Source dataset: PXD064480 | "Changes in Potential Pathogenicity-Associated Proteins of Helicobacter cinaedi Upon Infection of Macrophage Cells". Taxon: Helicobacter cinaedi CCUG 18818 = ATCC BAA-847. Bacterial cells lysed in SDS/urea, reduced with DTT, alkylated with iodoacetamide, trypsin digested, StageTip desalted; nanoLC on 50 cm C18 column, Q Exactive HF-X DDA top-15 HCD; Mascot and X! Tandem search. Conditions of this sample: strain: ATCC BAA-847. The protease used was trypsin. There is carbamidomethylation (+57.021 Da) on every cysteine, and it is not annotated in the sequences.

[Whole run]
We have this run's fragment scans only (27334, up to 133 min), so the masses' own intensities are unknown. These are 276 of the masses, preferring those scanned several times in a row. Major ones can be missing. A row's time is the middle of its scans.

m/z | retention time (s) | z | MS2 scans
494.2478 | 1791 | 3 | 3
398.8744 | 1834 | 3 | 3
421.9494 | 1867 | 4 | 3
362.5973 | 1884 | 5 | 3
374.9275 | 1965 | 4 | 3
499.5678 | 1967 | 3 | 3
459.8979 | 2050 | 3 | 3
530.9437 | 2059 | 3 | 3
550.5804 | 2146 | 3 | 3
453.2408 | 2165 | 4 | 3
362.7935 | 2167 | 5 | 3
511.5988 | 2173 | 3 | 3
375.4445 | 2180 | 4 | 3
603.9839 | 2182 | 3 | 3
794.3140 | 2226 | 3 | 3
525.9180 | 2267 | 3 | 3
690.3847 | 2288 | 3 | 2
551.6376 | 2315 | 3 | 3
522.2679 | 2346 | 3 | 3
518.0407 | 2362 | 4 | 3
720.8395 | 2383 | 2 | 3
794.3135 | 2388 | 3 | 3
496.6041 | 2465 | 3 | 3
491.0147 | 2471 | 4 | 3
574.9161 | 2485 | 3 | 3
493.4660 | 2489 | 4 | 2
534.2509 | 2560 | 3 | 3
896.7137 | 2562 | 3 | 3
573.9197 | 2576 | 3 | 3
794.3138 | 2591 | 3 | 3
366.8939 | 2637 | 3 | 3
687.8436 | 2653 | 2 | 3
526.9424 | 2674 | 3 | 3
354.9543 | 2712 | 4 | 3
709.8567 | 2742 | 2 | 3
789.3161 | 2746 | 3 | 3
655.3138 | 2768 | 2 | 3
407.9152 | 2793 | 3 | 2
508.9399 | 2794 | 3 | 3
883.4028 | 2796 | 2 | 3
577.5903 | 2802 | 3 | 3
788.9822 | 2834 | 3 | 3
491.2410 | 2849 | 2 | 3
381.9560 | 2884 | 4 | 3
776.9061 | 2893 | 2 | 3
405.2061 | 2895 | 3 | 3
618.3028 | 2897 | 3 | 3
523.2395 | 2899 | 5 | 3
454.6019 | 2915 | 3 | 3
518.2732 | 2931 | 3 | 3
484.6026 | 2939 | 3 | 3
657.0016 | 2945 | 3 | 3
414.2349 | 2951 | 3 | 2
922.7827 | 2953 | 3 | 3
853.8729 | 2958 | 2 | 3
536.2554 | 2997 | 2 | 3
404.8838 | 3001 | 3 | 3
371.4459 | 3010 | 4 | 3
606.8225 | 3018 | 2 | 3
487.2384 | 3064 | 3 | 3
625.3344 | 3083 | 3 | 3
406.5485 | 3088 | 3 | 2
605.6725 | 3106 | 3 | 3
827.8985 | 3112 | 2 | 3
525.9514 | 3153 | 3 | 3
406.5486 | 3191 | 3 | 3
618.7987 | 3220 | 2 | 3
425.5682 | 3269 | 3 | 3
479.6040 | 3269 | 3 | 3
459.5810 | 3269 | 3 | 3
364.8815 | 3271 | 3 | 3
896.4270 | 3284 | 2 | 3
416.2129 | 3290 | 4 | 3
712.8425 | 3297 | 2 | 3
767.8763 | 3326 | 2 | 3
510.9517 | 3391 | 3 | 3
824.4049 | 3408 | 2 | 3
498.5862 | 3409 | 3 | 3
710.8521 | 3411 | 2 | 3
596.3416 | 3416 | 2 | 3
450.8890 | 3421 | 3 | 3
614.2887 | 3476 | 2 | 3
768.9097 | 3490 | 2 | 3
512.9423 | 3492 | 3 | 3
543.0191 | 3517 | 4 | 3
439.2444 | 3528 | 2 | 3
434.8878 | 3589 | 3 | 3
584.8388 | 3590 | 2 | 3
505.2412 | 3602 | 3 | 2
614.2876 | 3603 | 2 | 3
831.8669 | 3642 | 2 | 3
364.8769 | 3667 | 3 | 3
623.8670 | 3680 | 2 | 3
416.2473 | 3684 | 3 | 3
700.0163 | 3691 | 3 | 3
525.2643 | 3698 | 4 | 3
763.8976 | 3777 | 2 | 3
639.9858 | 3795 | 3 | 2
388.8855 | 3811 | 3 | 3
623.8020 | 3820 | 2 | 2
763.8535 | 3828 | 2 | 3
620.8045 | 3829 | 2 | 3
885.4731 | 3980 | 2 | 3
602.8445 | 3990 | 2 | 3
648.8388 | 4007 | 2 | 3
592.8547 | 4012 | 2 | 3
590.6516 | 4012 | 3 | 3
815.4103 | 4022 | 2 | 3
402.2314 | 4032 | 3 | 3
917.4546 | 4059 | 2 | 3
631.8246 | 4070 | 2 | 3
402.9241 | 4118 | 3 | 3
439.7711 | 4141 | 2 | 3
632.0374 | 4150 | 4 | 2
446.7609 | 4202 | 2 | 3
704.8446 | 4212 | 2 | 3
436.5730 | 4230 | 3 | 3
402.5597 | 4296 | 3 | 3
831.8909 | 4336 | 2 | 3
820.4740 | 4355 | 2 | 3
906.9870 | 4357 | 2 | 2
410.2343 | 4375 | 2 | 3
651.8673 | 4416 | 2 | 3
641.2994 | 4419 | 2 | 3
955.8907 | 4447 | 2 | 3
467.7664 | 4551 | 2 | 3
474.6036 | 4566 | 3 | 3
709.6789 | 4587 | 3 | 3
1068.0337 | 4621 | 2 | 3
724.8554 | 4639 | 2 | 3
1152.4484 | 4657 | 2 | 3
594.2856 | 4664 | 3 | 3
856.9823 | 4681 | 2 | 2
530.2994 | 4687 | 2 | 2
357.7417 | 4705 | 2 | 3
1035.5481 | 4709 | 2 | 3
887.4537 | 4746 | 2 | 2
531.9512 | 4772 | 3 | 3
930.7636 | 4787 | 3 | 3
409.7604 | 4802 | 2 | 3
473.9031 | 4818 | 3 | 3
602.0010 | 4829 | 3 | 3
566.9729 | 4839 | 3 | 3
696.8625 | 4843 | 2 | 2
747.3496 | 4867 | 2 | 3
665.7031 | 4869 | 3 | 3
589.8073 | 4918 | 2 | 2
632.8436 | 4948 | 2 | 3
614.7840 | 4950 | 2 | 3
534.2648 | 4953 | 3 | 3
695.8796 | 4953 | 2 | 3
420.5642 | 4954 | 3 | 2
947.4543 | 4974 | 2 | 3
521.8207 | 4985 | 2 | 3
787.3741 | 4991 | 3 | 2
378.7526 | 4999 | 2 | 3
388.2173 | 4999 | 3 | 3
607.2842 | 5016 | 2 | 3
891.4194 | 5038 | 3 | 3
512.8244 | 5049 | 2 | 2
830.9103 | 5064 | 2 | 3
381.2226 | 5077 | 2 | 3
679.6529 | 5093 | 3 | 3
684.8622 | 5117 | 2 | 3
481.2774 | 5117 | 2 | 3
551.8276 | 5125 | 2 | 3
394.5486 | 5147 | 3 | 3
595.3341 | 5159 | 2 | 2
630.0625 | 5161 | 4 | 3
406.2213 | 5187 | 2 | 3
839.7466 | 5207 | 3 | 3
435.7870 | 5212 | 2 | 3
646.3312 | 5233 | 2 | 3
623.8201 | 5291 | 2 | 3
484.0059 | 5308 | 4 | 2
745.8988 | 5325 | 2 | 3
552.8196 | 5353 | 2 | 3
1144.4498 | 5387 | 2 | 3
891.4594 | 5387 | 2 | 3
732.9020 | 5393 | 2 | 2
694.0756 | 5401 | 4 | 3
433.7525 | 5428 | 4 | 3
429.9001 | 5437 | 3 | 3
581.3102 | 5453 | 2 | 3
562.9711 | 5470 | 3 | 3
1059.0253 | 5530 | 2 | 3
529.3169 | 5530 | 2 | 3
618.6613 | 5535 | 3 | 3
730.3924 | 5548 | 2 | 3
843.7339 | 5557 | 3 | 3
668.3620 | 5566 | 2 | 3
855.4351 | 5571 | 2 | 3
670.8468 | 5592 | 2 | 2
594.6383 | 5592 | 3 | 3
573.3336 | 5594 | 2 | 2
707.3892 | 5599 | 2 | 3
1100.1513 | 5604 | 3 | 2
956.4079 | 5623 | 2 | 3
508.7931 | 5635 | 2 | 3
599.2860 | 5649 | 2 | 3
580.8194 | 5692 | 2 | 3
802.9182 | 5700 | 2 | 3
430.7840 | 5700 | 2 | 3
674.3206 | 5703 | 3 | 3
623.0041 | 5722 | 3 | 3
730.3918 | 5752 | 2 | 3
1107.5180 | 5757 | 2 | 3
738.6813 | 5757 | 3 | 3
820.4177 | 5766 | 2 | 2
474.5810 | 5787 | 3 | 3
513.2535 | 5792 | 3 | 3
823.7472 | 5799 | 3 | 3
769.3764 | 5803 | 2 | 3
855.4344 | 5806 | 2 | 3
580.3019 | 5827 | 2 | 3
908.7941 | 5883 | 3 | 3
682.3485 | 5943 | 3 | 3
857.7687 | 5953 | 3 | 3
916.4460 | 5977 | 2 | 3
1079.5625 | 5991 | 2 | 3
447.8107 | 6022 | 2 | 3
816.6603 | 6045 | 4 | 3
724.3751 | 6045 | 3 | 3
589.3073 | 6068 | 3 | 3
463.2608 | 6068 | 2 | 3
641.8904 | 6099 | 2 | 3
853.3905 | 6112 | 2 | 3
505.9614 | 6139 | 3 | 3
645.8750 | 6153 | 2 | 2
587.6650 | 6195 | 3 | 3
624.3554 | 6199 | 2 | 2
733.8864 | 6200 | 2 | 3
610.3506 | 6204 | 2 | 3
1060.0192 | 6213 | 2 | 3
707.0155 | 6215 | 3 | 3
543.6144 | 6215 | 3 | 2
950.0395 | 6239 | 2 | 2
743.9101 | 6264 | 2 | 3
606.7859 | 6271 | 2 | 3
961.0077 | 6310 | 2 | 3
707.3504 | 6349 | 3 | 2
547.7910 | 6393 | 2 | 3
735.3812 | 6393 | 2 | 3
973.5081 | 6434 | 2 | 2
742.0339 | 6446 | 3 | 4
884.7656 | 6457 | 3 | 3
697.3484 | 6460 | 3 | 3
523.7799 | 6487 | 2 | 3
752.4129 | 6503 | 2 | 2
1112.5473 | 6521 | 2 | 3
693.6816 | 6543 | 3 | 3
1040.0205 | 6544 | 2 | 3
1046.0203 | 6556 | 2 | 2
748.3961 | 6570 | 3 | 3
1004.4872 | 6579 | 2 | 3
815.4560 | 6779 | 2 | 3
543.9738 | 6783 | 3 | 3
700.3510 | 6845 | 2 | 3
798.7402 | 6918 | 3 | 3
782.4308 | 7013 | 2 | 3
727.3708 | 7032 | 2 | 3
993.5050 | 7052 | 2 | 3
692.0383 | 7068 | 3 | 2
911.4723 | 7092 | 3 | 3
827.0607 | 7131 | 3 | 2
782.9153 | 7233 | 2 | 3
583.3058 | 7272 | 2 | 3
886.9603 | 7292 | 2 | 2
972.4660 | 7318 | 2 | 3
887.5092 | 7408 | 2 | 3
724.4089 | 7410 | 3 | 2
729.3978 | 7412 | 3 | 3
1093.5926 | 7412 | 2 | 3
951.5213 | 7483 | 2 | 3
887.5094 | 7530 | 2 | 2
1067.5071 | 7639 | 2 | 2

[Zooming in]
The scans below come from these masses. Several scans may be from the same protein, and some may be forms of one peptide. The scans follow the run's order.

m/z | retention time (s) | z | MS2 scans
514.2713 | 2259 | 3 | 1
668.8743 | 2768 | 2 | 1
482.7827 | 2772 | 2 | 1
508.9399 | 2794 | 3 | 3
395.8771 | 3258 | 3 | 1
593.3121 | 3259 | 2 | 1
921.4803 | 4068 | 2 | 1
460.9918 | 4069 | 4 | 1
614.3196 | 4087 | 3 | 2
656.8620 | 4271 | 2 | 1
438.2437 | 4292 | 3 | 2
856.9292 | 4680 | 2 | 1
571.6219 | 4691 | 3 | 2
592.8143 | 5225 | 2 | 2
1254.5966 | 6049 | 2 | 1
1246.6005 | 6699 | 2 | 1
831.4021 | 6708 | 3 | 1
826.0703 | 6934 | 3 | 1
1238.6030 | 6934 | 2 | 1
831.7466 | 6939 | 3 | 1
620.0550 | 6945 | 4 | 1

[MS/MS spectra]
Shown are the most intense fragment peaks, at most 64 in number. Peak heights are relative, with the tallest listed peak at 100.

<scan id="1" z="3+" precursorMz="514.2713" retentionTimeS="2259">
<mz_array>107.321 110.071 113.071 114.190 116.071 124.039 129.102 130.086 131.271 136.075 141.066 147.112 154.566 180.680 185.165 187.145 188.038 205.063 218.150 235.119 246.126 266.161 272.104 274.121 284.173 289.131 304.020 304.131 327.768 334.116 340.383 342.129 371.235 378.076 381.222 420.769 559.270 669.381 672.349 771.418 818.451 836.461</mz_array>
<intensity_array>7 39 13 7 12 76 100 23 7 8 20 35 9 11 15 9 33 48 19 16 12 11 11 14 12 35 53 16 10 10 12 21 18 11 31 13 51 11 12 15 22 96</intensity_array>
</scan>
First choice: GM(+15.99)VLCKPGSITPHK
Match probability: 90%
Close rivals: none in contention
Source protein: Elongation factor Tu (tuf, A0AAI8QHM7)
Annotated peaks: 110.071 -> H immonium, 129.102 -> y1-H2O, 130.086 -> y1-NH3, 141.066 -> b2-CH4SO, 147.112 -> y1, 205.063 -> b2, 266.161 -> y2-H2O, 284.173 -> y2, 304.131 -> b3, 381.222 -> y3, 818.451 -> y8-H2O, 836.461 -> y8

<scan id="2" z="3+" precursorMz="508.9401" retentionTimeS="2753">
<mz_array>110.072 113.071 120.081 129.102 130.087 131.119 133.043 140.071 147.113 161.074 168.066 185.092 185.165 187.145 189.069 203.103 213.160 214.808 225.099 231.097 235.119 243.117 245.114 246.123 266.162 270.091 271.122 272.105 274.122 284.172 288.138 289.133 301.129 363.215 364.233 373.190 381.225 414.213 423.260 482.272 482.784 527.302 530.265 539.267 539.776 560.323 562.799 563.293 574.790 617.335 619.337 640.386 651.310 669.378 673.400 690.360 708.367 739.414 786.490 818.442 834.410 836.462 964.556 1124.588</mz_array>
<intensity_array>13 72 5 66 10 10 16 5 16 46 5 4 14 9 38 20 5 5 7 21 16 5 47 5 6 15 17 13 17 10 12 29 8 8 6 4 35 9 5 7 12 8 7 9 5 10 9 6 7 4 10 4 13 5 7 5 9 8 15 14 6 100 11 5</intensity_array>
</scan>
Relative to scan 1, this peptide measures about 15.99 Da lighter. The peaks in common include that scan's y1, y2, y3 and y8. Moved by the same mass: that scan's b2 to 189.069, b3 to 288.138.
First choice: GMVLCKPGSITPHK
Match probability: 99%
Close rivals: none in contention
Source protein: Elongation factor Tu (tuf, A0AAI8QHM7)
Annotated peaks: 110.072 -> H immonium, 129.102 -> y1-H2O, 130.087 -> y1-NH3, 133.043 -> C(cam) immonium, 147.113 -> y1, 161.074 -> a2, 189.069 -> b2, 266.162 -> y2-H2O, 284.172 -> y2, 288.138 -> b3, 363.215 -> y3-H2O, 373.190 -> int(VLC), 381.225 -> y3, 482.272 -> y4, 482.784 -> y9++, 562.799 -> y10++, 619.337 -> y11++, 739.414 -> y7, 836.462 -> y8, 964.556 -> y9, 1124.588 -> y10

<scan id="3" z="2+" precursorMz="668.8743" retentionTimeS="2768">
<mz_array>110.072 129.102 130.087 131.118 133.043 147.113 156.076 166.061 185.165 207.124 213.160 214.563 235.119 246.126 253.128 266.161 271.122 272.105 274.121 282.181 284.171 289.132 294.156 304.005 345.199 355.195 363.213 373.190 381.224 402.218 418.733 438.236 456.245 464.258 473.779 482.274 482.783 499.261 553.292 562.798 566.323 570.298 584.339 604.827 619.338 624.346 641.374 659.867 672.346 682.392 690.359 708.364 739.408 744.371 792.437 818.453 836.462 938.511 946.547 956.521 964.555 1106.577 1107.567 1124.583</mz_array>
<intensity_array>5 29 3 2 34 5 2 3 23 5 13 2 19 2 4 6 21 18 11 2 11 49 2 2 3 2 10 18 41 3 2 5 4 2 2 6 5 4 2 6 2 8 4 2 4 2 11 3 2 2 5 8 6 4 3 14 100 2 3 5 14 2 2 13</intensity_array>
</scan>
Relative to scan 2, this peptide measures about 188.06 Da lighter. Shared peaks include scan 2's y4, y7, y8, y9, y9++, y10, y10++ and y11++.
First choice: VLCKPGSITPHK
Match probability: 99%
Close rivals: none in contention
Source protein: Elongation factor Tu (tuf, A0AAI8QHM7)
Annotated peaks: 110.072 -> H immonium, 129.102 -> y1-H2O, 130.087 -> y1-NH3, 133.043 -> C(cam) immonium, 147.113 -> y1, 185.165 -> a2, 207.124 -> int(PH-CO), 213.160 -> b2, 235.119 -> int(PH), 246.126 -> int(LC-CO), 266.161 -> y2-H2O, 274.121 -> int(LC), 284.171 -> y2, 289.132 -> int(CK), 345.199 -> a3, 355.195 -> int(PGSI), 363.213 -> y3-H2O, 373.190 -> b3, 381.224 -> y3, 402.218 -> int(LCK), 418.733 -> y8++, 456.245 -> int(PGSIT), 464.258 -> y4-H2O, 473.779 -> y9-H2O++, 482.274 -> y4, 482.783 -> y9++, 562.798 -> y10++, 619.338 -> y11++, 659.867 -> prec-H2O++, 682.392 -> y6, 739.408 -> y7, 818.453 -> y8-H2O, 836.462 -> y8, 938.511 -> b9-H2O, 946.547 -> y9-H2O, 956.521 -> b9, 964.555 -> y9, 1106.577 -> y10-H2O, 1107.567 -> y10-NH3, 1124.583 -> y10

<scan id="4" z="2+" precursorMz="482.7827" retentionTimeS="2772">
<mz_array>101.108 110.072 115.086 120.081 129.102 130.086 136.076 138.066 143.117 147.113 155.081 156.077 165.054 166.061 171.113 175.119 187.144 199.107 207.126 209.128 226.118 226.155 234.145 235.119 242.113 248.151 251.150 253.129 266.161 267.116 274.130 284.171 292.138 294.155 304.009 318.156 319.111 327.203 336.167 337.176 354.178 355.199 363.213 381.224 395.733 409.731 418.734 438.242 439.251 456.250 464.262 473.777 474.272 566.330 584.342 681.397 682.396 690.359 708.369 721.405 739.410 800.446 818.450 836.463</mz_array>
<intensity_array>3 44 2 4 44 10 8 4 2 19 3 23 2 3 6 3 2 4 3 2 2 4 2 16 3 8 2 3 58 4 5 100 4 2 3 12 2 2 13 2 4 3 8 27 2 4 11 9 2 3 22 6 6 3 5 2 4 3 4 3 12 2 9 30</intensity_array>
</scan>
Compared with scan 3, the neutral mass is about 372.18 Da lighter. The peaks in common include scan 3's y1, y2, y3, y6, y7, y8 and y8++. Shifted by that mass: that scan's b9 to 584.342 (b6 here).
First choice: KPGSITPHK
Match probability: 99%
Close rivals: none in contention
Source protein: Elongation factor Tu (tuf, A0AAI8QHM7)
Annotated peaks: 101.108 -> a1, 110.072 -> H immonium, 129.102 -> y1-H2O, 130.086 -> y1-NH3, 147.113 -> y1, 155.081 -> int(PG), 171.113 -> int(TP-CO), 199.107 -> int(TP), 207.126 -> int(PH-CO), 209.128 -> b2-NH3, 226.155 -> b2, 235.119 -> int(PH), 242.113 -> int(PGS), 266.161 -> y2-H2O, 284.171 -> y2, 318.156 -> int(TPH-H2O), 336.167 -> int(TPH), 355.199 -> int(PGSI), 363.213 -> y3-H2O, 381.224 -> y3, 409.731 -> b8++, 418.734 -> y8++, 464.262 -> y4-H2O, 473.777 -> prec-H2O++, 474.272 -> prec-NH3++, 566.330 -> b6-H2O, 584.342 -> b6, 681.397 -> b7, 682.396 -> y6, 721.405 -> y7-H2O, 739.410 -> y7, 800.446 -> b8-H2O, 818.450 -> b8, 836.463 -> y8

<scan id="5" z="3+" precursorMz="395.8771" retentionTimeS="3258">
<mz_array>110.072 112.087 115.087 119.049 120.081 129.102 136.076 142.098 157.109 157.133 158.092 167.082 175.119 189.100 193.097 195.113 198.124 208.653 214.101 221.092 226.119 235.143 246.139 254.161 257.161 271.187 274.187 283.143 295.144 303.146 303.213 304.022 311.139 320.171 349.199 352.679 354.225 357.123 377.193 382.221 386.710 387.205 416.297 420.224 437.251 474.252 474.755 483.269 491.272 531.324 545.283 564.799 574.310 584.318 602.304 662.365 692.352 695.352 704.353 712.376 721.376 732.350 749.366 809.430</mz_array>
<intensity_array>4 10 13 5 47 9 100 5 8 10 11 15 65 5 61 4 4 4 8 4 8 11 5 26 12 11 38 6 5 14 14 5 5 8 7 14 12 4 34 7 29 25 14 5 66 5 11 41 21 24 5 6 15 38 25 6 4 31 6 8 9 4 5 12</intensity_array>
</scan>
First choice: GYRPQFYVR
Match probability: 99%
Close rivals: none in contention
Source protein: Elongation factor Tu (tuf, A0AAI8QHM7)
Annotated peaks: 112.087 -> R-NH3 immonium, 120.081 -> F immonium, 136.076 -> Y immonium, 157.109 -> y1-H2O, 158.092 -> y1-NH3, 175.119 -> y1, 189.100 -> b3++, 193.097 -> a2, 198.124 -> int(PQ-CO), 221.092 -> b2, 226.119 -> int(PQ), 254.161 -> int(RP), 257.161 -> y2-NH3, 274.187 -> y2, 283.143 -> int(FY-CO), 311.139 -> int(FY), 320.171 -> int(YR), 349.199 -> a3, 377.193 -> b3, 382.221 -> int(RPQ), 420.224 -> y3-NH3, 437.251 -> y3, 474.755 -> y7-NH3++, 483.269 -> y7++, 545.283 -> int(YRPQ), 564.799 -> y8++, 574.310 -> a5, 584.318 -> y4, 602.304 -> b5, 695.352 -> y5-NH3, 712.376 -> y5, 721.376 -> a6, 732.350 -> b6-NH3, 749.366 -> b6, 809.430 -> y6

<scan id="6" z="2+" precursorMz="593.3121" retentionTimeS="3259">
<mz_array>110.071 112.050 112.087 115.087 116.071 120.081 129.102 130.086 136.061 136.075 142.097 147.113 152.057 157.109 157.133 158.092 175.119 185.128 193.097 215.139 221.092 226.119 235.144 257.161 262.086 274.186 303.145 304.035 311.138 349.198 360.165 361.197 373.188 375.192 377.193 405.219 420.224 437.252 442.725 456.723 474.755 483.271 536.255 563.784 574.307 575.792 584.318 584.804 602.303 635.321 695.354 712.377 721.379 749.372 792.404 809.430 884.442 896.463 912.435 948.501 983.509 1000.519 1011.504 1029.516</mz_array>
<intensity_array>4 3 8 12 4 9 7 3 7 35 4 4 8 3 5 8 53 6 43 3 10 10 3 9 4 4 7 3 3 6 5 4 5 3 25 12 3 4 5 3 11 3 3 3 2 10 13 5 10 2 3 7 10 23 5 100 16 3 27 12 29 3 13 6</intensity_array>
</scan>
The same neutral mass as scan 5, in a different charge state and at about the same time. The peaks in common include that scan's b6, y1, y2, y3, y4, y5, y6 and y7++.
First choice: GYRPQFYVR
Match probability: 99%
Close rivals: none in contention
Source protein: Elongation factor Tu (tuf, A0AAI8QHM7)
Annotated peaks: 112.087 -> R-NH3 immonium, 120.081 -> F immonium, 136.075 -> Y immonium, 157.109 -> y1-H2O, 158.092 -> y1-NH3, 175.119 -> y1, 193.097 -> a2, 221.092 -> b2, 226.119 -> int(PQ), 257.161 -> y2-NH3, 274.186 -> y2, 311.138 -> int(FY), 349.198 -> a3, 360.165 -> b3-NH3, 373.188 -> int(PQF), 375.192 -> b6++, 377.193 -> b3, 405.219 -> y6++, 420.224 -> y3-NH3, 437.252 -> y3, 456.723 -> b7++, 474.755 -> y7-NH3++, 483.271 -> y7++, 574.307 -> a5, 584.318 -> y4, 602.303 -> b5, 635.321 -> int(PQFYV), 695.354 -> y5-NH3, 712.377 -> y5, 721.379 -> a6, 749.372 -> b6, 792.404 -> y6-NH3, 809.430 -> y6, 884.442 -> a7, 912.435 -> b7, 948.501 -> y7-NH3, 983.509 -> a8, 1011.504 -> b8

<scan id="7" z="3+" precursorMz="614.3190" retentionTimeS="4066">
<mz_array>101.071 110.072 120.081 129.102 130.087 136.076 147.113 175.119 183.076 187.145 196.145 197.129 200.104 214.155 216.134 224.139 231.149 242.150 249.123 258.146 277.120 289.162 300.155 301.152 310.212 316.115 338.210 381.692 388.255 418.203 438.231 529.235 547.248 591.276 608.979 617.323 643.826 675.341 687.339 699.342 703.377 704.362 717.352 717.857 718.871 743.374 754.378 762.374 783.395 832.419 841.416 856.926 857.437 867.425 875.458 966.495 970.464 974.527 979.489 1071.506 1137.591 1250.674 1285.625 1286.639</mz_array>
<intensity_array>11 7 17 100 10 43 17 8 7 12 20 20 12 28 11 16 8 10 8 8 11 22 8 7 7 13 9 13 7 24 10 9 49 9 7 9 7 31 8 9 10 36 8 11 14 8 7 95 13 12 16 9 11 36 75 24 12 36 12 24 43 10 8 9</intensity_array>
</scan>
First choice: KFEGEIYVLSKEEGGR
Match probability: 99%
Close rivals: none in contention
Source protein: Elongation factor Tu (tuf, A0AAI8QHM7)
Annotated peaks: 120.081 -> F immonium, 136.076 -> Y immonium, 175.119 -> y1, 216.134 -> int(SK), 249.123 -> int(FE-CO), 258.146 -> int(KE), 277.120 -> int(FE), 289.162 -> y3, 300.155 -> int(GEI), 316.115 -> int(EGE), 381.692 -> y7++, 418.203 -> y4, 438.231 -> y8++, 529.235 -> y5-H2O, 547.248 -> y5, 591.276 -> b5, 617.323 -> y11-NH3++, 675.341 -> y6, 687.339 -> b6-NH3, 703.377 -> b12-H2O++, 704.362 -> b6, 718.871 -> y13++, 762.374 -> y7, 783.395 -> y14++, 856.926 -> y15++, 867.425 -> b7, 875.458 -> y8, 966.495 -> b8, 974.527 -> y9, 1137.591 -> y10, 1250.674 -> y11

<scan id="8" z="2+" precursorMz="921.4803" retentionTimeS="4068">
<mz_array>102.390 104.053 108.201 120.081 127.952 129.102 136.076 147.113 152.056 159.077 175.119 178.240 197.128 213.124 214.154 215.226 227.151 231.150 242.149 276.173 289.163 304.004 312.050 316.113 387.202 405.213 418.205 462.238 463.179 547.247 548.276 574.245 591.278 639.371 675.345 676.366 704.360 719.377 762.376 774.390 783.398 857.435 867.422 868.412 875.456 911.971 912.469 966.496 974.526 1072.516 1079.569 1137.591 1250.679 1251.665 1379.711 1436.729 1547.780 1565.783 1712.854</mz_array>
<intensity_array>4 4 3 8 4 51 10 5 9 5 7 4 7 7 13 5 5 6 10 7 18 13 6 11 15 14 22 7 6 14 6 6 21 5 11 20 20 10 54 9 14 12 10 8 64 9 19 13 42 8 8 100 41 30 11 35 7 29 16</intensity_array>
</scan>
First choice: KFEGEIYVLSKEEGGR isolated at M+1
Match probability: 99%
Close rivals: none in contention
Source protein: Elongation factor Tu (tuf, A0AAI8QHM7)
Annotated peaks: 120.081 -> F immonium, 136.076 -> Y immonium, 175.119 -> y1, 276.173 -> b2, 289.163 -> y3, 316.113 -> int(EGE), 387.202 -> b3-H2O, 405.213 -> b3, 418.205 -> y4, 462.238 -> b4, 463.179 -> int(FEGE), 547.247 -> y5, 574.245 -> b5-NH3, 591.278 -> b5, 675.345 -> y6, 676.366 -> a6, 704.360 -> b6, 762.376 -> y7, 774.390 -> y14-H2O++, 783.398 -> y14++, 857.435 -> y8-H2O, 867.422 -> b7, 875.456 -> y8, 911.971 -> prec-H2O++, 912.469 -> prec-NH3++, 966.496 -> b8, 974.526 -> y9, 1079.569 -> b9, 1137.591 -> y10, 1250.679 -> y11, 1379.711 -> y12, 1436.729 -> y13, 1547.780 -> y14-H2O, 1565.783 -> y14, 1712.854 -> y15

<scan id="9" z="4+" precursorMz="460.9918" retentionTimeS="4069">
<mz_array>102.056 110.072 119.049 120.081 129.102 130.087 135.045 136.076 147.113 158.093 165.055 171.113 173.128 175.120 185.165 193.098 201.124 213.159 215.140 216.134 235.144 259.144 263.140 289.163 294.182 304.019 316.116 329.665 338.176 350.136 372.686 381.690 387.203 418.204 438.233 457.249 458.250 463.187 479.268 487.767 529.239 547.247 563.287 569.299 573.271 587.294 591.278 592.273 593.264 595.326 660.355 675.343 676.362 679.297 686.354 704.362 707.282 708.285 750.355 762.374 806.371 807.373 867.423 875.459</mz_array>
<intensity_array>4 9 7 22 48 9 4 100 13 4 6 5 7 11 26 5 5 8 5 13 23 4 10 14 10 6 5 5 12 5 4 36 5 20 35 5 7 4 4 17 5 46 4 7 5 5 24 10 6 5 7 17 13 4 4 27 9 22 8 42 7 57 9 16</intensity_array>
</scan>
Same neutral mass as scan 7, in a different charge state and at about the same time. Shared peaks include scan 7's y3, y4, y5, y6, y7, y7++, y8 and y8++.
First choice: KFEGEIYVLSKEEGGR
Match probability: 99%
Close rivals: none in contention
Source protein: Elongation factor Tu (tuf, A0AAI8QHM7)
Annotated peaks: 102.056 -> E immonium, 120.081 -> F immonium, 136.076 -> Y immonium, 158.093 -> y1-NH3, 173.128 -> int(LS-CO), 175.120 -> y1, 185.165 -> int(VL-CO), 201.124 -> int(LS), 213.159 -> int(VL), 216.134 -> int(SK), 235.144 -> int(YV-CO), 259.144 -> b2-NH3, 263.140 -> int(YV), 289.163 -> y3, 316.116 -> int(EGE), 329.665 -> y6-NH3++, 338.176 -> y6++, 372.686 -> y7-H2O++, 381.690 -> y7++, 387.203 -> b3-H2O, 418.204 -> y4, 438.233 -> y8++, 487.767 -> y9++, 529.239 -> y5-H2O, 547.247 -> y5, 563.287 -> a5, 569.299 -> y10++, 573.271 -> b5-H2O, 591.278 -> b5, 675.343 -> y6, 686.354 -> b6-H2O, 704.362 -> b6, 762.374 -> y7, 867.423 -> b7, 875.459 -> y8

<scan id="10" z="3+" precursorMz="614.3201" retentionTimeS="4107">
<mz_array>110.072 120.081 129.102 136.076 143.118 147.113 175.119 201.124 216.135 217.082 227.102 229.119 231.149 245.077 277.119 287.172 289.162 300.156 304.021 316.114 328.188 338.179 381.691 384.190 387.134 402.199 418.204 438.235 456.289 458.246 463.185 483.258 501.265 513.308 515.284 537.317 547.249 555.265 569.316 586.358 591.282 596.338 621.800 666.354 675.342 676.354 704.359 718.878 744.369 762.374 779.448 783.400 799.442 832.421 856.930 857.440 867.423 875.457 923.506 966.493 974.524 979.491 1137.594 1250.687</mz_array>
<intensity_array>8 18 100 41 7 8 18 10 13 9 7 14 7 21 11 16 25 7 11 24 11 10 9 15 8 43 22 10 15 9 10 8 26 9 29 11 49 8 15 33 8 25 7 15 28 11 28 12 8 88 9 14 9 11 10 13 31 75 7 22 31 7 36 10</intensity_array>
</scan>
Same neutral mass as scan 9, in a different charge state. Shared peaks include that scan's y4, y5, y6, y6++, y7, y7++, y8 and y8++.
First choice: KFEGEIYVLSKEEGGR
Match probability: 99%
Close rivals: none in contention
Source protein: Elongation factor Tu (tuf, A0AAI8QHM7)
Annotated peaks: 120.081 -> F immonium, 136.076 -> Y immonium, 175.119 -> y1, 201.124 -> int(LS), 216.135 -> int(SK), 277.119 -> int(FE), 289.162 -> y3, 300.156 -> int(GEI), 316.114 -> int(EGE), 338.179 -> y6++, 381.691 -> y7++, 418.204 -> y4, 438.235 -> y8++, 463.185 -> int(FEGE), 547.249 -> y5, 591.282 -> b5, 675.342 -> y6, 704.359 -> b6, 718.878 -> y13++, 744.369 -> y7-H2O, 762.374 -> y7, 783.400 -> y14++, 856.930 -> y15++, 857.440 -> y8-H2O, 867.423 -> b7, 875.457 -> y8, 966.493 -> b8, 974.524 -> y9, 1137.594 -> y10, 1250.687 -> y11

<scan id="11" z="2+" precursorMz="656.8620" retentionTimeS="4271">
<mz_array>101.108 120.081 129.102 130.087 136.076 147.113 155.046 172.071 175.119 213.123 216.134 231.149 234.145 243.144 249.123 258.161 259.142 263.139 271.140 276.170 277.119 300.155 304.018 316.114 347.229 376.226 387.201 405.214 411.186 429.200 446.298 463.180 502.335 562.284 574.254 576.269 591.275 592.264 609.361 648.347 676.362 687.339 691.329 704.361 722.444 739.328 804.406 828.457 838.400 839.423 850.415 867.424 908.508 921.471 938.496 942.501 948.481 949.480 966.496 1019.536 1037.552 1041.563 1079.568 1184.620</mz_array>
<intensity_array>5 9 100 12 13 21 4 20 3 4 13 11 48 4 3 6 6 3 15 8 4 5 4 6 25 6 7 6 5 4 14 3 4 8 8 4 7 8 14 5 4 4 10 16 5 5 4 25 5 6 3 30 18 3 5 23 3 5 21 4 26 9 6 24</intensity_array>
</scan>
Compared with scan 7, the neutral mass is about 528.23 Da lighter. Recurring here: scan 7's b5, b6, b7 and b8. Moved by the same mass: that scan's y6 to 147.113 (y1 here), y7 to 234.145 (y2 here), y8 to 347.229 (y3 here), y9 to 446.298 (y4 here), y10 to 609.361 (y5 here).
First choice: KFEGEIYVLSK
Match probability: 99%
Close rivals: none in contention
Source protein: Elongation factor Tu (tuf, A0AAI8QHM7)
Annotated peaks: 101.108 -> a1, 120.081 -> F immonium, 129.102 -> y1-H2O, 130.087 -> y1-NH3, 136.076 -> Y immonium, 147.113 -> y1, 216.134 -> y2-H2O, 234.145 -> y2, 249.123 -> int(FE-CO), 258.161 -> b2-H2O, 259.142 -> b2-NH3, 263.139 -> int(YV), 276.170 -> b2, 277.119 -> int(FE), 300.155 -> int(GEI), 316.114 -> int(EGE), 347.229 -> y3, 376.226 -> int(IYV), 387.201 -> b3-H2O, 405.214 -> b3, 429.200 -> int(EGEI), 446.298 -> y4, 463.180 -> int(FEGE), 574.254 -> b5-NH3, 591.275 -> b5, 609.361 -> y5, 648.347 -> prec-NH3++, 676.362 -> a6, 687.339 -> b6-NH3, 704.361 -> b6, 722.444 -> y6, 867.424 -> b7, 908.508 -> y8, 938.496 -> a8, 948.481 -> b8-H2O, 966.496 -> b8, 1019.536 -> y9-H2O, 1037.552 -> y9, 1079.568 -> b9, 1184.620 -> y10

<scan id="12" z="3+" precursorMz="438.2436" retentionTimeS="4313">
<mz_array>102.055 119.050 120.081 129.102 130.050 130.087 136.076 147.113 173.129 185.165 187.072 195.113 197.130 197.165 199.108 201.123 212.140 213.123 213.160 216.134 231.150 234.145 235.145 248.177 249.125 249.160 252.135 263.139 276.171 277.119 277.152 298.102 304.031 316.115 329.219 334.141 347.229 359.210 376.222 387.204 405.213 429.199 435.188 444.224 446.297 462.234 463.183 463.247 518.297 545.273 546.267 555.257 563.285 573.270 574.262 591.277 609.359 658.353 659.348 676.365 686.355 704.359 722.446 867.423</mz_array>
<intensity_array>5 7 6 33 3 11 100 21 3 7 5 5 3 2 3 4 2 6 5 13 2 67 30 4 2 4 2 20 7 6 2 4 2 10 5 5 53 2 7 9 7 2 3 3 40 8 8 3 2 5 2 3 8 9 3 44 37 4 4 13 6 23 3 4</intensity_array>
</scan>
Same neutral mass as scan 11, at another charge. The peaks in common include scan 11's b6, b7, y1, y2, y3, y4, y5 and y6.
First choice: KFEGEIYVLSK
Match probability: 99%
Close rivals: none in contention
Source protein: Elongation factor Tu (tuf, A0AAI8QHM7)
Annotated peaks: 102.055 -> E immonium, 120.081 -> F immonium, 129.102 -> y1-H2O, 130.087 -> y1-NH3, 136.076 -> Y immonium, 147.113 -> y1, 173.129 -> int(LS-CO), 185.165 -> int(VL-CO), 187.072 -> int(EG), 201.123 -> int(LS), 213.160 -> int(VL), 216.134 -> y2-H2O, 234.145 -> y2, 235.145 -> int(YV-CO), 248.177 -> a2, 249.125 -> int(FE-CO), 263.139 -> int(YV), 276.171 -> b2, 277.119 -> int(FE), 298.102 -> int(EGE-H2O), 316.115 -> int(EGE), 329.219 -> y3-H2O, 334.141 -> int(FEG), 347.229 -> y3, 376.222 -> int(IYV), 387.204 -> b3-H2O, 405.213 -> b3, 429.199 -> int(EGEI), 444.224 -> b4-H2O, 446.297 -> y4, 462.234 -> b4, 463.183 -> int(FEGE), 563.285 -> a5, 573.270 -> b5-H2O, 591.277 -> b5, 609.359 -> y5, 676.365 -> a6, 686.355 -> b6-H2O, 704.359 -> b6, 722.446 -> y6, 867.423 -> b7

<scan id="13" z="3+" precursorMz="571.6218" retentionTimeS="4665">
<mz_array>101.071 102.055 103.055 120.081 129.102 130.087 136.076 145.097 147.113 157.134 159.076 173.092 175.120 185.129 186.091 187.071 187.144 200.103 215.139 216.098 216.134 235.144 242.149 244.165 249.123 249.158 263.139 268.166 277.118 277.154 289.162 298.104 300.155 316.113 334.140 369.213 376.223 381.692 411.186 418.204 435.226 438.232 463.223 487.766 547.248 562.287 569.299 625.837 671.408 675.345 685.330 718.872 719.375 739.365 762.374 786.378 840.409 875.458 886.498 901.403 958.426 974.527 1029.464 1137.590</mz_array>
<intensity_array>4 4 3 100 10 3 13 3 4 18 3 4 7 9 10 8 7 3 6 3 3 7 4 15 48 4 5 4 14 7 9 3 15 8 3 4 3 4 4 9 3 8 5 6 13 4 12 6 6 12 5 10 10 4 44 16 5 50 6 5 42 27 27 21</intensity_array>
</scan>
Against scan 7, the neutral mass is about 128.09 Da lighter. The peaks in common include scan 7's y6, y7, y7++, y8, y8++, y9, y10 and y13++.
First choice: FEGEIYVLSKEEGGR
Match probability: 99%
Close rivals: none in contention
Source protein: Elongation factor Tu (tuf, A0AAI8QHM7)
Annotated peaks: 102.055 -> E immonium, 120.081 -> F immonium, 136.076 -> Y immonium, 159.076 -> int(EG-CO), 175.120 -> y1, 187.071 -> int(EG), 216.134 -> int(SK), 235.144 -> int(YV-CO), 249.123 -> a2, 249.158 -> int(IY-CO), 263.139 -> int(YV), 277.118 -> b2, 277.154 -> int(IY), 289.162 -> y3, 298.104 -> int(EGE-H2O), 300.155 -> int(GEI), 316.113 -> int(EGE), 334.140 -> b3, 376.223 -> int(IYV), 381.692 -> y7++, 418.204 -> y4, 438.232 -> y8++, 487.766 -> y9++, 547.248 -> y5, 569.299 -> y10++, 625.837 -> y11++, 675.345 -> y6, 718.872 -> y13++, 719.375 -> y13++ iso1, 762.374 -> y7, 875.458 -> y8, 974.527 -> y9, 1137.590 -> y10
Looks chimeric with: IAGDTDFFTR/2 at m/z 571.78, with 185.129 -> b2, 242.149 -> b3, 685.330 -> y5, 786.378 -> y6, 901.403 -> y7, 958.426 -> y8, 1029.464 -> y9

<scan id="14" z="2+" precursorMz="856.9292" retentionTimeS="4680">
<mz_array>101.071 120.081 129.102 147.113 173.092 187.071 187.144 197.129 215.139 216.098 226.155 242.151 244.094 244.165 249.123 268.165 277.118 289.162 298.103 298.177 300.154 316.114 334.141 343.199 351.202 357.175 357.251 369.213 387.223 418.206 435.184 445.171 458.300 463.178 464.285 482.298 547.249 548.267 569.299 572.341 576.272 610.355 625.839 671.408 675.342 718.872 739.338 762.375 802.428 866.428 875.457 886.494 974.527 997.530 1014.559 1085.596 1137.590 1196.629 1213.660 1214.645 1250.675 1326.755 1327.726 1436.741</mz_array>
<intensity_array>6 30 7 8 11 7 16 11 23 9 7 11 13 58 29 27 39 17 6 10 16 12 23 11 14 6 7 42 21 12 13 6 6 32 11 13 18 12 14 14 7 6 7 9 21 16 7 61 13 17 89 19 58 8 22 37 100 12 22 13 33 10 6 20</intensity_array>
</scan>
The same neutral mass as scan 13, at another charge and at about the same time. Shared peaks include that scan's y6, y7, y8, y9, y10, y10++, y11++ and y13++.
First choice: FEGEIYVLSKEEGGR
Match probability: 99%
Close rivals: none in contention
Source protein: Elongation factor Tu (tuf, A0AAI8QHM7)
Annotated peaks: 120.081 -> F immonium, 187.071 -> int(EG), 244.094 -> int(EGG), 249.123 -> a2, 277.118 -> b2, 289.162 -> y3, 298.103 -> int(EGE-H2O), 300.154 -> int(GEI), 316.114 -> int(EGE), 334.141 -> b3, 418.206 -> y4, 445.171 -> b4-H2O, 463.178 -> b4, 547.249 -> y5, 569.299 -> y10++, 576.272 -> b5, 625.839 -> y11++, 675.342 -> y6, 718.872 -> y13++, 739.338 -> b6, 762.375 -> y7, 875.457 -> y8, 974.527 -> y9, 1137.590 -> y10, 1250.675 -> y11, 1436.741 -> y13
Looks chimeric with: ATITLQAQSQVNTLPK/2 at m/z 856.98, with 147.113 -> y1, 173.092 -> b2, 244.165 -> y2, 357.251 -> y3, 387.223 -> b4, 458.300 -> y4, 572.341 -> y5, 671.408 -> y6, 886.494 -> y8, 1014.559 -> y9, 1085.596 -> y10, 1213.660 -> y11

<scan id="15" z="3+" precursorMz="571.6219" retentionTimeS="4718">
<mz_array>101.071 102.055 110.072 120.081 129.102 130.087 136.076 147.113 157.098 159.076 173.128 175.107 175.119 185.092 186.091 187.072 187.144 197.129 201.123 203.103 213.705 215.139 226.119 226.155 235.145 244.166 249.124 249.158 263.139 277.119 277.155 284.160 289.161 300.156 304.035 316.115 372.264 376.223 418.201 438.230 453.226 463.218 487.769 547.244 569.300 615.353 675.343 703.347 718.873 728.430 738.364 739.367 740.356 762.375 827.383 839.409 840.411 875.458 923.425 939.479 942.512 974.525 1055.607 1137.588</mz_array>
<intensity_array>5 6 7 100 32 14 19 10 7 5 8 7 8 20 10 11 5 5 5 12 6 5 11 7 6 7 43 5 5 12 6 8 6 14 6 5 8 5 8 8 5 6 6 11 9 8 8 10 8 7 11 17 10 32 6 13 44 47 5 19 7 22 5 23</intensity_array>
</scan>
Same neutral mass as scan 14, in a different charge state. Recurring here: scan 14's y5, y6, y7, y8, y9, y10, y10++ and y13++.
First choice: FEGEIYVLSKEEGGR
Match probability: 99%
Close rivals: none in contention
Source protein: Elongation factor Tu (tuf, A0AAI8QHM7)
Annotated peaks: 102.055 -> E immonium, 120.081 -> F immonium, 136.076 -> Y immonium, 159.076 -> int(EG-CO), 173.128 -> int(LS-CO), 175.119 -> y1, 187.072 -> int(EG), 201.123 -> int(LS), 235.145 -> int(YV-CO), 249.124 -> a2, 249.158 -> int(IY-CO), 263.139 -> int(YV), 277.119 -> b2, 277.155 -> int(IY), 289.161 -> y3, 300.156 -> int(GEI), 316.115 -> int(EGE), 376.223 -> int(IYV), 418.201 -> y4, 438.230 -> y8++, 463.218 -> int(GEIY), 487.769 -> y9++, 547.244 -> y5, 569.300 -> y10++, 675.343 -> y6, 718.873 -> y13++, 762.375 -> y7, 875.458 -> y8, 974.525 -> y9, 1137.588 -> y10

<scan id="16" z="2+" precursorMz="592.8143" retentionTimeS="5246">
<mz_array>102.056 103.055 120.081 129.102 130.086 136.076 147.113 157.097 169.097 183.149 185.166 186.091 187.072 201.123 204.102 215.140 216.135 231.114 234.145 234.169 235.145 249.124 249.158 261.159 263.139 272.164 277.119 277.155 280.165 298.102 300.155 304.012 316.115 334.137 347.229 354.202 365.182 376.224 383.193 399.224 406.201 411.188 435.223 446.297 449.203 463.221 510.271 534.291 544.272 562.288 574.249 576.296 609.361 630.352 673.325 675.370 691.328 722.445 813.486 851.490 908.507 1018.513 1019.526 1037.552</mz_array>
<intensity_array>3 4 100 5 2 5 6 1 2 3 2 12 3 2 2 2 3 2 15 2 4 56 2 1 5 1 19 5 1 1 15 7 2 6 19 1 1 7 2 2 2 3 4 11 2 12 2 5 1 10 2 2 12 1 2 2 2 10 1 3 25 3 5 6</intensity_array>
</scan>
Relative to scan 12, this peptide measures about 128.09 Da lighter. Recurring here: that scan's y1, y2, y3, y4, y5 and y6. Shifted by that mass: scan 12's b3 to 277.119 (b2 here), b4 to 334.137 (b3 here).
First choice: FEGEIYVLSK
Match probability: 99%
Close rivals: none in contention
Source protein: Elongation factor Tu (tuf, A0AAI8QHM7)
Annotated peaks: 102.056 -> E immonium, 120.081 -> F immonium, 129.102 -> y1-H2O, 130.086 -> y1-NH3, 136.076 -> Y immonium, 147.113 -> y1, 187.072 -> int(EG), 201.123 -> int(LS), 216.135 -> y2-H2O, 234.145 -> y2, 235.145 -> int(YV-CO), 249.124 -> a2, 249.158 -> int(IY-CO), 263.139 -> int(YV), 277.119 -> b2, 277.155 -> int(IY), 298.102 -> int(EGE-H2O), 300.155 -> int(GEI), 316.115 -> int(EGE), 334.137 -> b3, 347.229 -> y3, 376.224 -> int(IYV), 406.201 -> int(EIY), 446.297 -> y4, 463.221 -> int(GEIY), 510.271 -> y9-H2O++, 609.361 -> y5, 722.445 -> y6, 851.490 -> y7, 908.507 -> y8, 1037.552 -> y9

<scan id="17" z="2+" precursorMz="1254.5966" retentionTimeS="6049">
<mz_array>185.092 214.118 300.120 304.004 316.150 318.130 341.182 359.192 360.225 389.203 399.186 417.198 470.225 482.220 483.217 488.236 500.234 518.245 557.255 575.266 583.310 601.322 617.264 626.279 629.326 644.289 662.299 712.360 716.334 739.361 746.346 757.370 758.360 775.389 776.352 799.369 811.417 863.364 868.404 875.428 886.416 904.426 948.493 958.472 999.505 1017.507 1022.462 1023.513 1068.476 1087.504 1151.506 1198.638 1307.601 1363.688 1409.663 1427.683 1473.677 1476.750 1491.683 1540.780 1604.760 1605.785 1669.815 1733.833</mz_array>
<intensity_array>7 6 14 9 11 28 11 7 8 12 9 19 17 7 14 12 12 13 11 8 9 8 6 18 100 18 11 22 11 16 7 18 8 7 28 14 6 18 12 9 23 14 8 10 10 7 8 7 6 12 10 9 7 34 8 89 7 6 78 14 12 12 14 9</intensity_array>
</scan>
First choice: TTDVTGSIELPSGVEM(+15.99)VM(+15.99)PGDNVK
Match probability: 99%
Close rivals: none in contention
Source protein: Elongation factor Tu (tuf, A0AAI8QHM7)
Annotated peaks: 185.092 -> b2-H2O, 214.118 -> int(NV), 300.120 -> b3-H2O, 316.150 -> int(TDV), 318.130 -> b3, 341.182 -> int(PSGV), 359.192 -> int(TGSI), 360.225 -> y3, 389.203 -> a4, 399.186 -> b4-H2O, 417.198 -> b4, 470.225 -> int(PSGVE), 483.217 -> int(PGDNV), 500.234 -> b5-H2O, 518.245 -> b5, 557.255 -> b6-H2O, 575.266 -> b6, 617.264 -> int(PSGVEM(+15.99)), 629.326 -> y6, 644.289 -> b7-H2O, 662.299 -> b7, 712.360 -> y7-CH4SO, 746.346 -> y14++, 757.370 -> b8-H2O, 775.389 -> b8, 776.352 -> y7, 875.428 -> y8, 886.416 -> b9-H2O, 904.426 -> b9, 958.472 -> y18-H2O++, 999.505 -> b10-H2O, 1017.507 -> b10, 1022.462 -> y9, 1087.504 -> y10-CH4SO, 1151.506 -> y10, 1307.601 -> y12, 1427.683 -> y14-CH4SO, 1473.677 -> y14-H2O, 1491.683 -> y14, 1604.760 -> y15, 1669.815 -> y16-CH4SO

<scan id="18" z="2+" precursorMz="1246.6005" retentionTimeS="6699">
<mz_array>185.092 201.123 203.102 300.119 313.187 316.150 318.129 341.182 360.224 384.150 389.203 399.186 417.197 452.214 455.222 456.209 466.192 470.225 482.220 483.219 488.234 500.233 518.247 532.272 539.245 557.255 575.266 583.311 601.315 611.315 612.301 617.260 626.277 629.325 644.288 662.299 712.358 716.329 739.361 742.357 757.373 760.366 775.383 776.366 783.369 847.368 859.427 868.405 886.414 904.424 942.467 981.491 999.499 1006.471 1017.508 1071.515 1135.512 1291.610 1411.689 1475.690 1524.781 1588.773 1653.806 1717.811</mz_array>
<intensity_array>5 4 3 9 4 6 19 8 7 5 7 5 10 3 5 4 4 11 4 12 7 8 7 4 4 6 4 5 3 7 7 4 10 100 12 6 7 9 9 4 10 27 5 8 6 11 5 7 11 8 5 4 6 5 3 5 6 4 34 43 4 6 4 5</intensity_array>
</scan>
Compared with scan 17, this peptide measures about 15.99 Da lighter. Shared peaks include that scan's b5, b6, b7, b8, b9, b10, y3 and y6. Moved by the same mass: that scan's y7 to 760.366, y8 to 859.427, y9 to 1006.471, y10 to 1135.512, y12 to 1291.610.
First choice: TTDVTGSIELPSGVEM(+15.99)VMPGDNVK
Match probability: 99%
Close rivals: none in contention
Source protein: Elongation factor Tu (tuf, A0AAI8QHM7)
Annotated peaks: 185.092 -> b2-H2O, 201.123 -> int(VT), 203.102 -> b2, 300.119 -> b3-H2O, 316.150 -> int(TDV), 318.129 -> b3, 341.182 -> int(PSGV), 360.224 -> y3, 384.150 -> int(PGDN), 389.203 -> a4, 399.186 -> b4-H2O, 417.197 -> b4, 470.225 -> int(PSGVE), 483.219 -> int(PGDNV), 500.233 -> b5-H2O, 518.247 -> b5, 532.272 -> y5, 557.255 -> b6-H2O, 575.266 -> b6, 611.315 -> y6-H2O, 612.301 -> y6-NH3, 617.260 -> int(PSGVEM(+15.99)), 629.325 -> y6, 644.288 -> b7-H2O, 662.299 -> b7, 742.357 -> y7-H2O, 757.373 -> b8-H2O, 760.366 -> y7, 775.383 -> b8, 859.427 -> y8, 886.414 -> b9-H2O, 904.424 -> b9, 942.467 -> y9-CH4SO, 999.499 -> b10-H2O, 1006.471 -> y9, 1017.508 -> b10, 1071.515 -> y10-CH4SO, 1135.512 -> y10, 1291.610 -> y12, 1411.689 -> y14-CH4SO, 1475.690 -> y14, 1524.781 -> y15-CH4SO, 1588.773 -> y15, 1653.806 -> y16-CH4SO, 1717.811 -> y16

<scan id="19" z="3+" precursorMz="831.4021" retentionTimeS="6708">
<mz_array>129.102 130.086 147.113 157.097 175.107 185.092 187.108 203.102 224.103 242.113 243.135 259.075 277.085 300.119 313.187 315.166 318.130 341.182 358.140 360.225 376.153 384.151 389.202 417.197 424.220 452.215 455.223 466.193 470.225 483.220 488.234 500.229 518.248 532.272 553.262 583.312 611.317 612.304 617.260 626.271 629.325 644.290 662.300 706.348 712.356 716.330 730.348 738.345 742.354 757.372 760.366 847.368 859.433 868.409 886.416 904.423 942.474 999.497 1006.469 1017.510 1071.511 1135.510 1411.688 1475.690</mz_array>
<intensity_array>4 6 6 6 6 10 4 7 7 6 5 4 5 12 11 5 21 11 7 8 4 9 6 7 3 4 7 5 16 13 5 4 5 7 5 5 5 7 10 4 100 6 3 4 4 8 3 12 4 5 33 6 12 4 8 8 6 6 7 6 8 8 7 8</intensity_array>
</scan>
Same neutral mass as scan 18, in a different charge state and at about the same time. The peaks in common include that scan's y3, y5, y6, y7, y8, y9, y10 and y14.
First choice: TTDVTGSIELPSGVEM(+15.99)VMPGDNVK
Match probability: 99%
Close rivals: none in contention
Source protein: Elongation factor Tu (tuf, A0AAI8QHM7)
Annotated peaks: 129.102 -> y1-H2O, 130.086 -> y1-NH3, 147.113 -> y1, 157.097 -> int(GV), 175.107 -> a2, 185.092 -> b2-H2O, 203.102 -> b2, 224.103 -> int(PSG-H2O), 242.113 -> int(PSG), 243.135 -> int(IE), 259.075 -> int(EM(+15.99)-H2O), 277.085 -> int(EM(+15.99)), 300.119 -> b3-H2O, 315.166 -> y6++, 318.130 -> b3, 341.182 -> int(PSGV), 358.140 -> int(VEM(+15.99)-H2O), 360.225 -> y3, 376.153 -> int(VEM(+15.99)), 384.151 -> int(PGDN), 389.202 -> a4, 417.197 -> b4, 470.225 -> int(PSGVE), 483.220 -> int(PGDNV), 518.248 -> b5, 532.272 -> y5, 611.317 -> y6-H2O, 612.304 -> y6-NH3, 617.260 -> int(PSGVEM(+15.99)), 629.325 -> y6, 644.290 -> b7-H2O, 662.300 -> b7, 706.348 -> y14-CH4SO++, 738.345 -> y14++, 742.354 -> y7-H2O, 757.372 -> b8-H2O, 760.366 -> y7, 859.433 -> y8, 886.416 -> b9-H2O, 904.423 -> b9, 942.474 -> y9-CH4SO, 999.497 -> b10-H2O, 1006.469 -> y9, 1017.510 -> b10, 1071.511 -> y10-CH4SO, 1135.510 -> y10, 1411.688 -> y14-CH4SO, 1475.690 -> y14

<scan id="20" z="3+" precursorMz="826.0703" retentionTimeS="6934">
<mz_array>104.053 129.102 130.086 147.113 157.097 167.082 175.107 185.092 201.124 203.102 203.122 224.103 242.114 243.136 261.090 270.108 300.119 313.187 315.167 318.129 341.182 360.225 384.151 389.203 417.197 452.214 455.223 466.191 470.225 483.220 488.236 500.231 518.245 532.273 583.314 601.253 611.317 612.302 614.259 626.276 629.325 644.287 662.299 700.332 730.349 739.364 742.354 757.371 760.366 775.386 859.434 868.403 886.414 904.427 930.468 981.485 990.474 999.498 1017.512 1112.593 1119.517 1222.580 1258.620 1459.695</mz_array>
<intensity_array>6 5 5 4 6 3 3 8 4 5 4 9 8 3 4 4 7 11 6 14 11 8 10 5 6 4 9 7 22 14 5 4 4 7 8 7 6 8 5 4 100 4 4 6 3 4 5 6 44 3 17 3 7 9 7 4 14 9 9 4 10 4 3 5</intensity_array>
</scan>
Relative to scan 19, the neutral mass is about 16.00 Da lighter. The peaks in common include that scan's b10, y1, y3, y5, y6, y6++, y7 and y8. Shifted by that mass, divided by the ion's charge: that scan's y9 to 990.474, y10 to 1119.517, y14 to 1459.695, y14++ to 730.349.
First choice: TTDVTGSIELPSGVEMVMPGDNVK
Match probability: 99%
Close rivals: none in contention
Source protein: Elongation factor Tu (tuf, A0AAI8QHM7)
Annotated peaks: 104.053 -> M immonium, 129.102 -> y1-H2O, 130.086 -> y1-NH3, 147.113 -> y1, 157.097 -> int(GV), 175.107 -> a2, 185.092 -> b2-H2O, 201.124 -> int(VT), 203.102 -> b2, 224.103 -> int(PSG-H2O), 242.114 -> int(PSG), 243.136 -> int(IE), 261.090 -> int(EM), 270.108 -> int(PGD), 300.119 -> b3-H2O, 315.167 -> y6++, 318.129 -> b3, 341.182 -> int(PSGV), 360.225 -> y3, 384.151 -> int(PGDN), 389.203 -> a4, 417.197 -> b4, 470.225 -> int(PSGVE), 483.220 -> int(PGDNV), 500.231 -> b5-H2O, 518.245 -> b5, 532.273 -> y5, 611.317 -> y6-H2O, 612.302 -> y6-NH3, 629.325 -> y6, 644.287 -> b7-H2O, 662.299 -> b7, 730.349 -> y14++, 742.354 -> y7-H2O, 757.371 -> b8-H2O, 760.366 -> y7, 775.386 -> b8, 859.434 -> y8, 886.414 -> b9-H2O, 904.427 -> b9, 990.474 -> y9, 999.498 -> b10-H2O, 1017.512 -> b10, 1119.517 -> y10, 1258.620 -> b13, 1459.695 -> y14

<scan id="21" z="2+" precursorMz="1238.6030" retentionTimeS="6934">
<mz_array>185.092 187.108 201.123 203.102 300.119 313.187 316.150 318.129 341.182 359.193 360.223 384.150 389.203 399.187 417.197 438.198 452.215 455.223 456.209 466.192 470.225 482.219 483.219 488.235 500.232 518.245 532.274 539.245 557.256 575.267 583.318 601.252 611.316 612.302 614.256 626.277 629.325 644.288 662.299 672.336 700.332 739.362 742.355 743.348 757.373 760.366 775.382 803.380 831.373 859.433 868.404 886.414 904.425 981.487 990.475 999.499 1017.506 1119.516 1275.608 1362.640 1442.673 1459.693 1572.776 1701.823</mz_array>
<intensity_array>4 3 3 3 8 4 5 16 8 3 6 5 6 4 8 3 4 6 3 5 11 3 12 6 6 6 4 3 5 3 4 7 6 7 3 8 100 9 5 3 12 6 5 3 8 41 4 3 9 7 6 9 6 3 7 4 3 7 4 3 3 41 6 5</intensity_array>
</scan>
Same neutral mass as scan 20, in a different charge state and at about the same time. Shared peaks include that scan's y3, y5, y6, y7, y8, y9, y10 and y14.
First choice: TTDVTGSIELPSGVEMVMPGDNVK
Match probability: 99%
Close rivals: none in contention
Source protein: Elongation factor Tu (tuf, A0AAI8QHM7)
Annotated peaks: 185.092 -> b2-H2O, 201.123 -> int(VT), 203.102 -> b2, 300.119 -> b3-H2O, 316.150 -> int(TDV), 318.129 -> b3, 341.182 -> int(PSGV), 359.193 -> int(TGSI), 360.223 -> y3, 384.150 -> int(PGDN), 389.203 -> a4, 399.187 -> b4-H2O, 417.197 -> b4, 470.225 -> int(PSGVE), 483.219 -> int(PGDNV), 500.232 -> b5-H2O, 518.245 -> b5, 532.274 -> y5, 557.256 -> b6-H2O, 575.267 -> b6, 611.316 -> y6-H2O, 612.302 -> y6-NH3, 629.325 -> y6, 644.288 -> b7-H2O, 662.299 -> b7, 742.355 -> y7-H2O, 757.373 -> b8-H2O, 760.366 -> y7, 775.382 -> b8, 859.433 -> y8, 886.414 -> b9-H2O, 904.425 -> b9, 990.475 -> y9, 999.499 -> b10-H2O, 1017.506 -> b10, 1119.516 -> y10, 1275.608 -> y12, 1362.640 -> y13, 1442.673 -> y14-NH3, 1459.693 -> y14, 1572.776 -> y15, 1701.823 -> y16

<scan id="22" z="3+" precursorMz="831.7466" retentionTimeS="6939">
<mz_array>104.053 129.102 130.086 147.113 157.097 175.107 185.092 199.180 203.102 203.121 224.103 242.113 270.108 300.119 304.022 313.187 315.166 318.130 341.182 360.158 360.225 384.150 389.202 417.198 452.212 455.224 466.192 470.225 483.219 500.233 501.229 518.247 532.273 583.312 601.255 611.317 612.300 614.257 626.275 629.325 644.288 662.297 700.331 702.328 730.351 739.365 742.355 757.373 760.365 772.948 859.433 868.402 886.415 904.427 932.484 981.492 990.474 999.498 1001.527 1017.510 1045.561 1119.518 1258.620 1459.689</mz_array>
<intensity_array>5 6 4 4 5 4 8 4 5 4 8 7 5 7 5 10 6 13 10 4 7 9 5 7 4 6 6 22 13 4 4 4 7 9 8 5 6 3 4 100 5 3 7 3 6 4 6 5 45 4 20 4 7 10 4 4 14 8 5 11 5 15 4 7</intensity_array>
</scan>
First choice: TTDVTGSIELP(+15.99)SGVEMVMPGDNVK isolated at M+1
Match probability: 75%
Close rivals: TTDVTGSIELPSGVEM(+15.99)VMPGDNVK isolated at M+1, 15%
The site of the modification is ambiguous.
Source protein: Elongation factor Tu (tuf, A0AAI8QHM7)
Annotated peaks (first sequence): 104.053 -> M immonium, 129.102 -> y1-H2O, 130.086 -> y1-NH3, 147.113 -> y1, 157.097 -> int(GV), 175.107 -> a2, 185.092 -> b2-H2O, 203.102 -> b2, 270.108 -> int(PGD), 300.119 -> b3-H2O, 315.166 -> y6++, 318.130 -> b3, 360.158 -> int(VEM), 360.225 -> y3, 384.150 -> int(PGDN), 389.202 -> a4, 417.198 -> b4, 483.219 -> int(PGDNV), 500.233 -> b5-H2O, 518.247 -> b5, 532.273 -> y5, 611.317 -> y6-H2O, 612.300 -> y6-NH3, 629.325 -> y6, 644.288 -> b7-H2O, 662.297 -> b7, 742.355 -> y7-H2O, 757.373 -> b8-H2O, 760.365 -> y7, 859.433 -> y8, 886.415 -> b9-H2O, 904.427 -> b9, 990.474 -> y9, 999.498 -> b10-H2O, 1017.510 -> b10, 1119.518 -> y10

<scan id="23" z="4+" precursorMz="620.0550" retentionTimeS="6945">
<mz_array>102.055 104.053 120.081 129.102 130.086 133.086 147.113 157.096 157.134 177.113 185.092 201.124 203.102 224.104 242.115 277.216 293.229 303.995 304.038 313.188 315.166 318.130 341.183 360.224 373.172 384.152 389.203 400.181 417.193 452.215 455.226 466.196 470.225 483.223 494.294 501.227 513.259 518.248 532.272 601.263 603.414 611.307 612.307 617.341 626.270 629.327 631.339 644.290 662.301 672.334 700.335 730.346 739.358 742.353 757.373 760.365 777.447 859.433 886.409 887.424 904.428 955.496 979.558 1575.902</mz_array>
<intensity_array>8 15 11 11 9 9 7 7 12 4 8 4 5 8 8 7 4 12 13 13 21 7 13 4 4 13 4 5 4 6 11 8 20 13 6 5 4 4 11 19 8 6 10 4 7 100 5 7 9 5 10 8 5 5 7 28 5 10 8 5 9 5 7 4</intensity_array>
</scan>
First choice: TTDVTGSIELPSGVEMVMPGDNVK isolated at M+1
Match probability: 99%
Close rivals: none in contention
Source protein: Elongation factor Tu (tuf, A0AAI8QHM7)
Annotated peaks: 102.055 -> E immonium, 104.053 -> M immonium, 129.102 -> y1-H2O, 130.086 -> y1-NH3, 147.113 -> y1, 157.096 -> int(GV), 185.092 -> b2-H2O, 201.124 -> int(VT), 203.102 -> b2, 224.104 -> int(PSG-H2O), 242.115 -> int(PSG), 315.166 -> y6++, 318.130 -> b3, 341.183 -> int(PSGV), 360.224 -> y3, 373.172 -> int(DVTG), 384.152 -> int(PGDN), 389.203 -> a4, 417.193 -> b4, 470.225 -> int(PSGVE), 483.223 -> int(PGDNV), 518.248 -> b5, 532.272 -> y5, 601.263 -> int(PSGVEM), 611.307 -> y6-H2O, 612.307 -> y6-NH3, 629.327 -> y6, 644.290 -> b7-H2O, 662.301 -> b7, 730.346 -> y14++, 742.353 -> y7-H2O, 757.373 -> b8-H2O, 760.365 -> y7, 859.433 -> y8, 886.409 -> b9-H2O, 904.428 -> b9

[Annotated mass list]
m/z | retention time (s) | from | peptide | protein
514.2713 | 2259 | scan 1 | GM(+15.99)VLCKPGSITPHK | tuf
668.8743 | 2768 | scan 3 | VLCKPGSITPHK | tuf
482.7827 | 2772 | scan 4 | KPGSITPHK | tuf
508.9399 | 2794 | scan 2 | GMVLCKPGSITPHK | tuf
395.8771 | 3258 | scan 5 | GYRPQFYVR | tuf
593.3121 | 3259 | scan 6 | GYRPQFYVR | tuf
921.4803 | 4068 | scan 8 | KFEGEIYVLSKEEGGR isolated at M+1 | tuf
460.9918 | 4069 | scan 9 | KFEGEIYVLSKEEGGR | tuf
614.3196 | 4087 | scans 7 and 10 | KFEGEIYVLSKEEGGR | tuf
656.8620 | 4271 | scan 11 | KFEGEIYVLSK | tuf
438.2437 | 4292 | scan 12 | KFEGEIYVLSK | tuf
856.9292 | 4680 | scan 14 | FEGEIYVLSKEEGGR | tuf
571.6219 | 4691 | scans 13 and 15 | FEGEIYVLSKEEGGR | tuf
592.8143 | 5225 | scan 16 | FEGEIYVLSK | tuf
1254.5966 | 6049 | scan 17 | TTDVTGSIELPSGVEM(+15.99)VM(+15.99)PGDNVK | tuf
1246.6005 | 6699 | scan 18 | TTDVTGSIELPSGVEM(+15.99)VMPGDNVK | tuf
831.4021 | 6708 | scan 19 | TTDVTGSIELPSGVEM(+15.99)VMPGDNVK | tuf
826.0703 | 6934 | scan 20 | TTDVTGSIELPSGVEMVMPGDNVK | tuf
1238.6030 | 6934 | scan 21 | TTDVTGSIELPSGVEMVMPGDNVK | tuf
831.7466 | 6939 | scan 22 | TTDVTGSIELP(+15.99)SGVEMVMPGDNVK isolated at M+1 (site uncertain) | tuf
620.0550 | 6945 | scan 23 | TTDVTGSIELPSGVEMVMPGDNVK isolated at M+1 | tuf

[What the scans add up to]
- Scans 1, 2, 3, 4, 5, 6, 7, 8, 9, 10, 11, 12, 13, 14, 15, 16, 17, 18, 19, 20, 21, 22 and 23: 9 peptides of Elongation factor Tu (tuf, A0AAI8QHM7). These scans cover residues 295-324 and 331-363 of its 399 residues.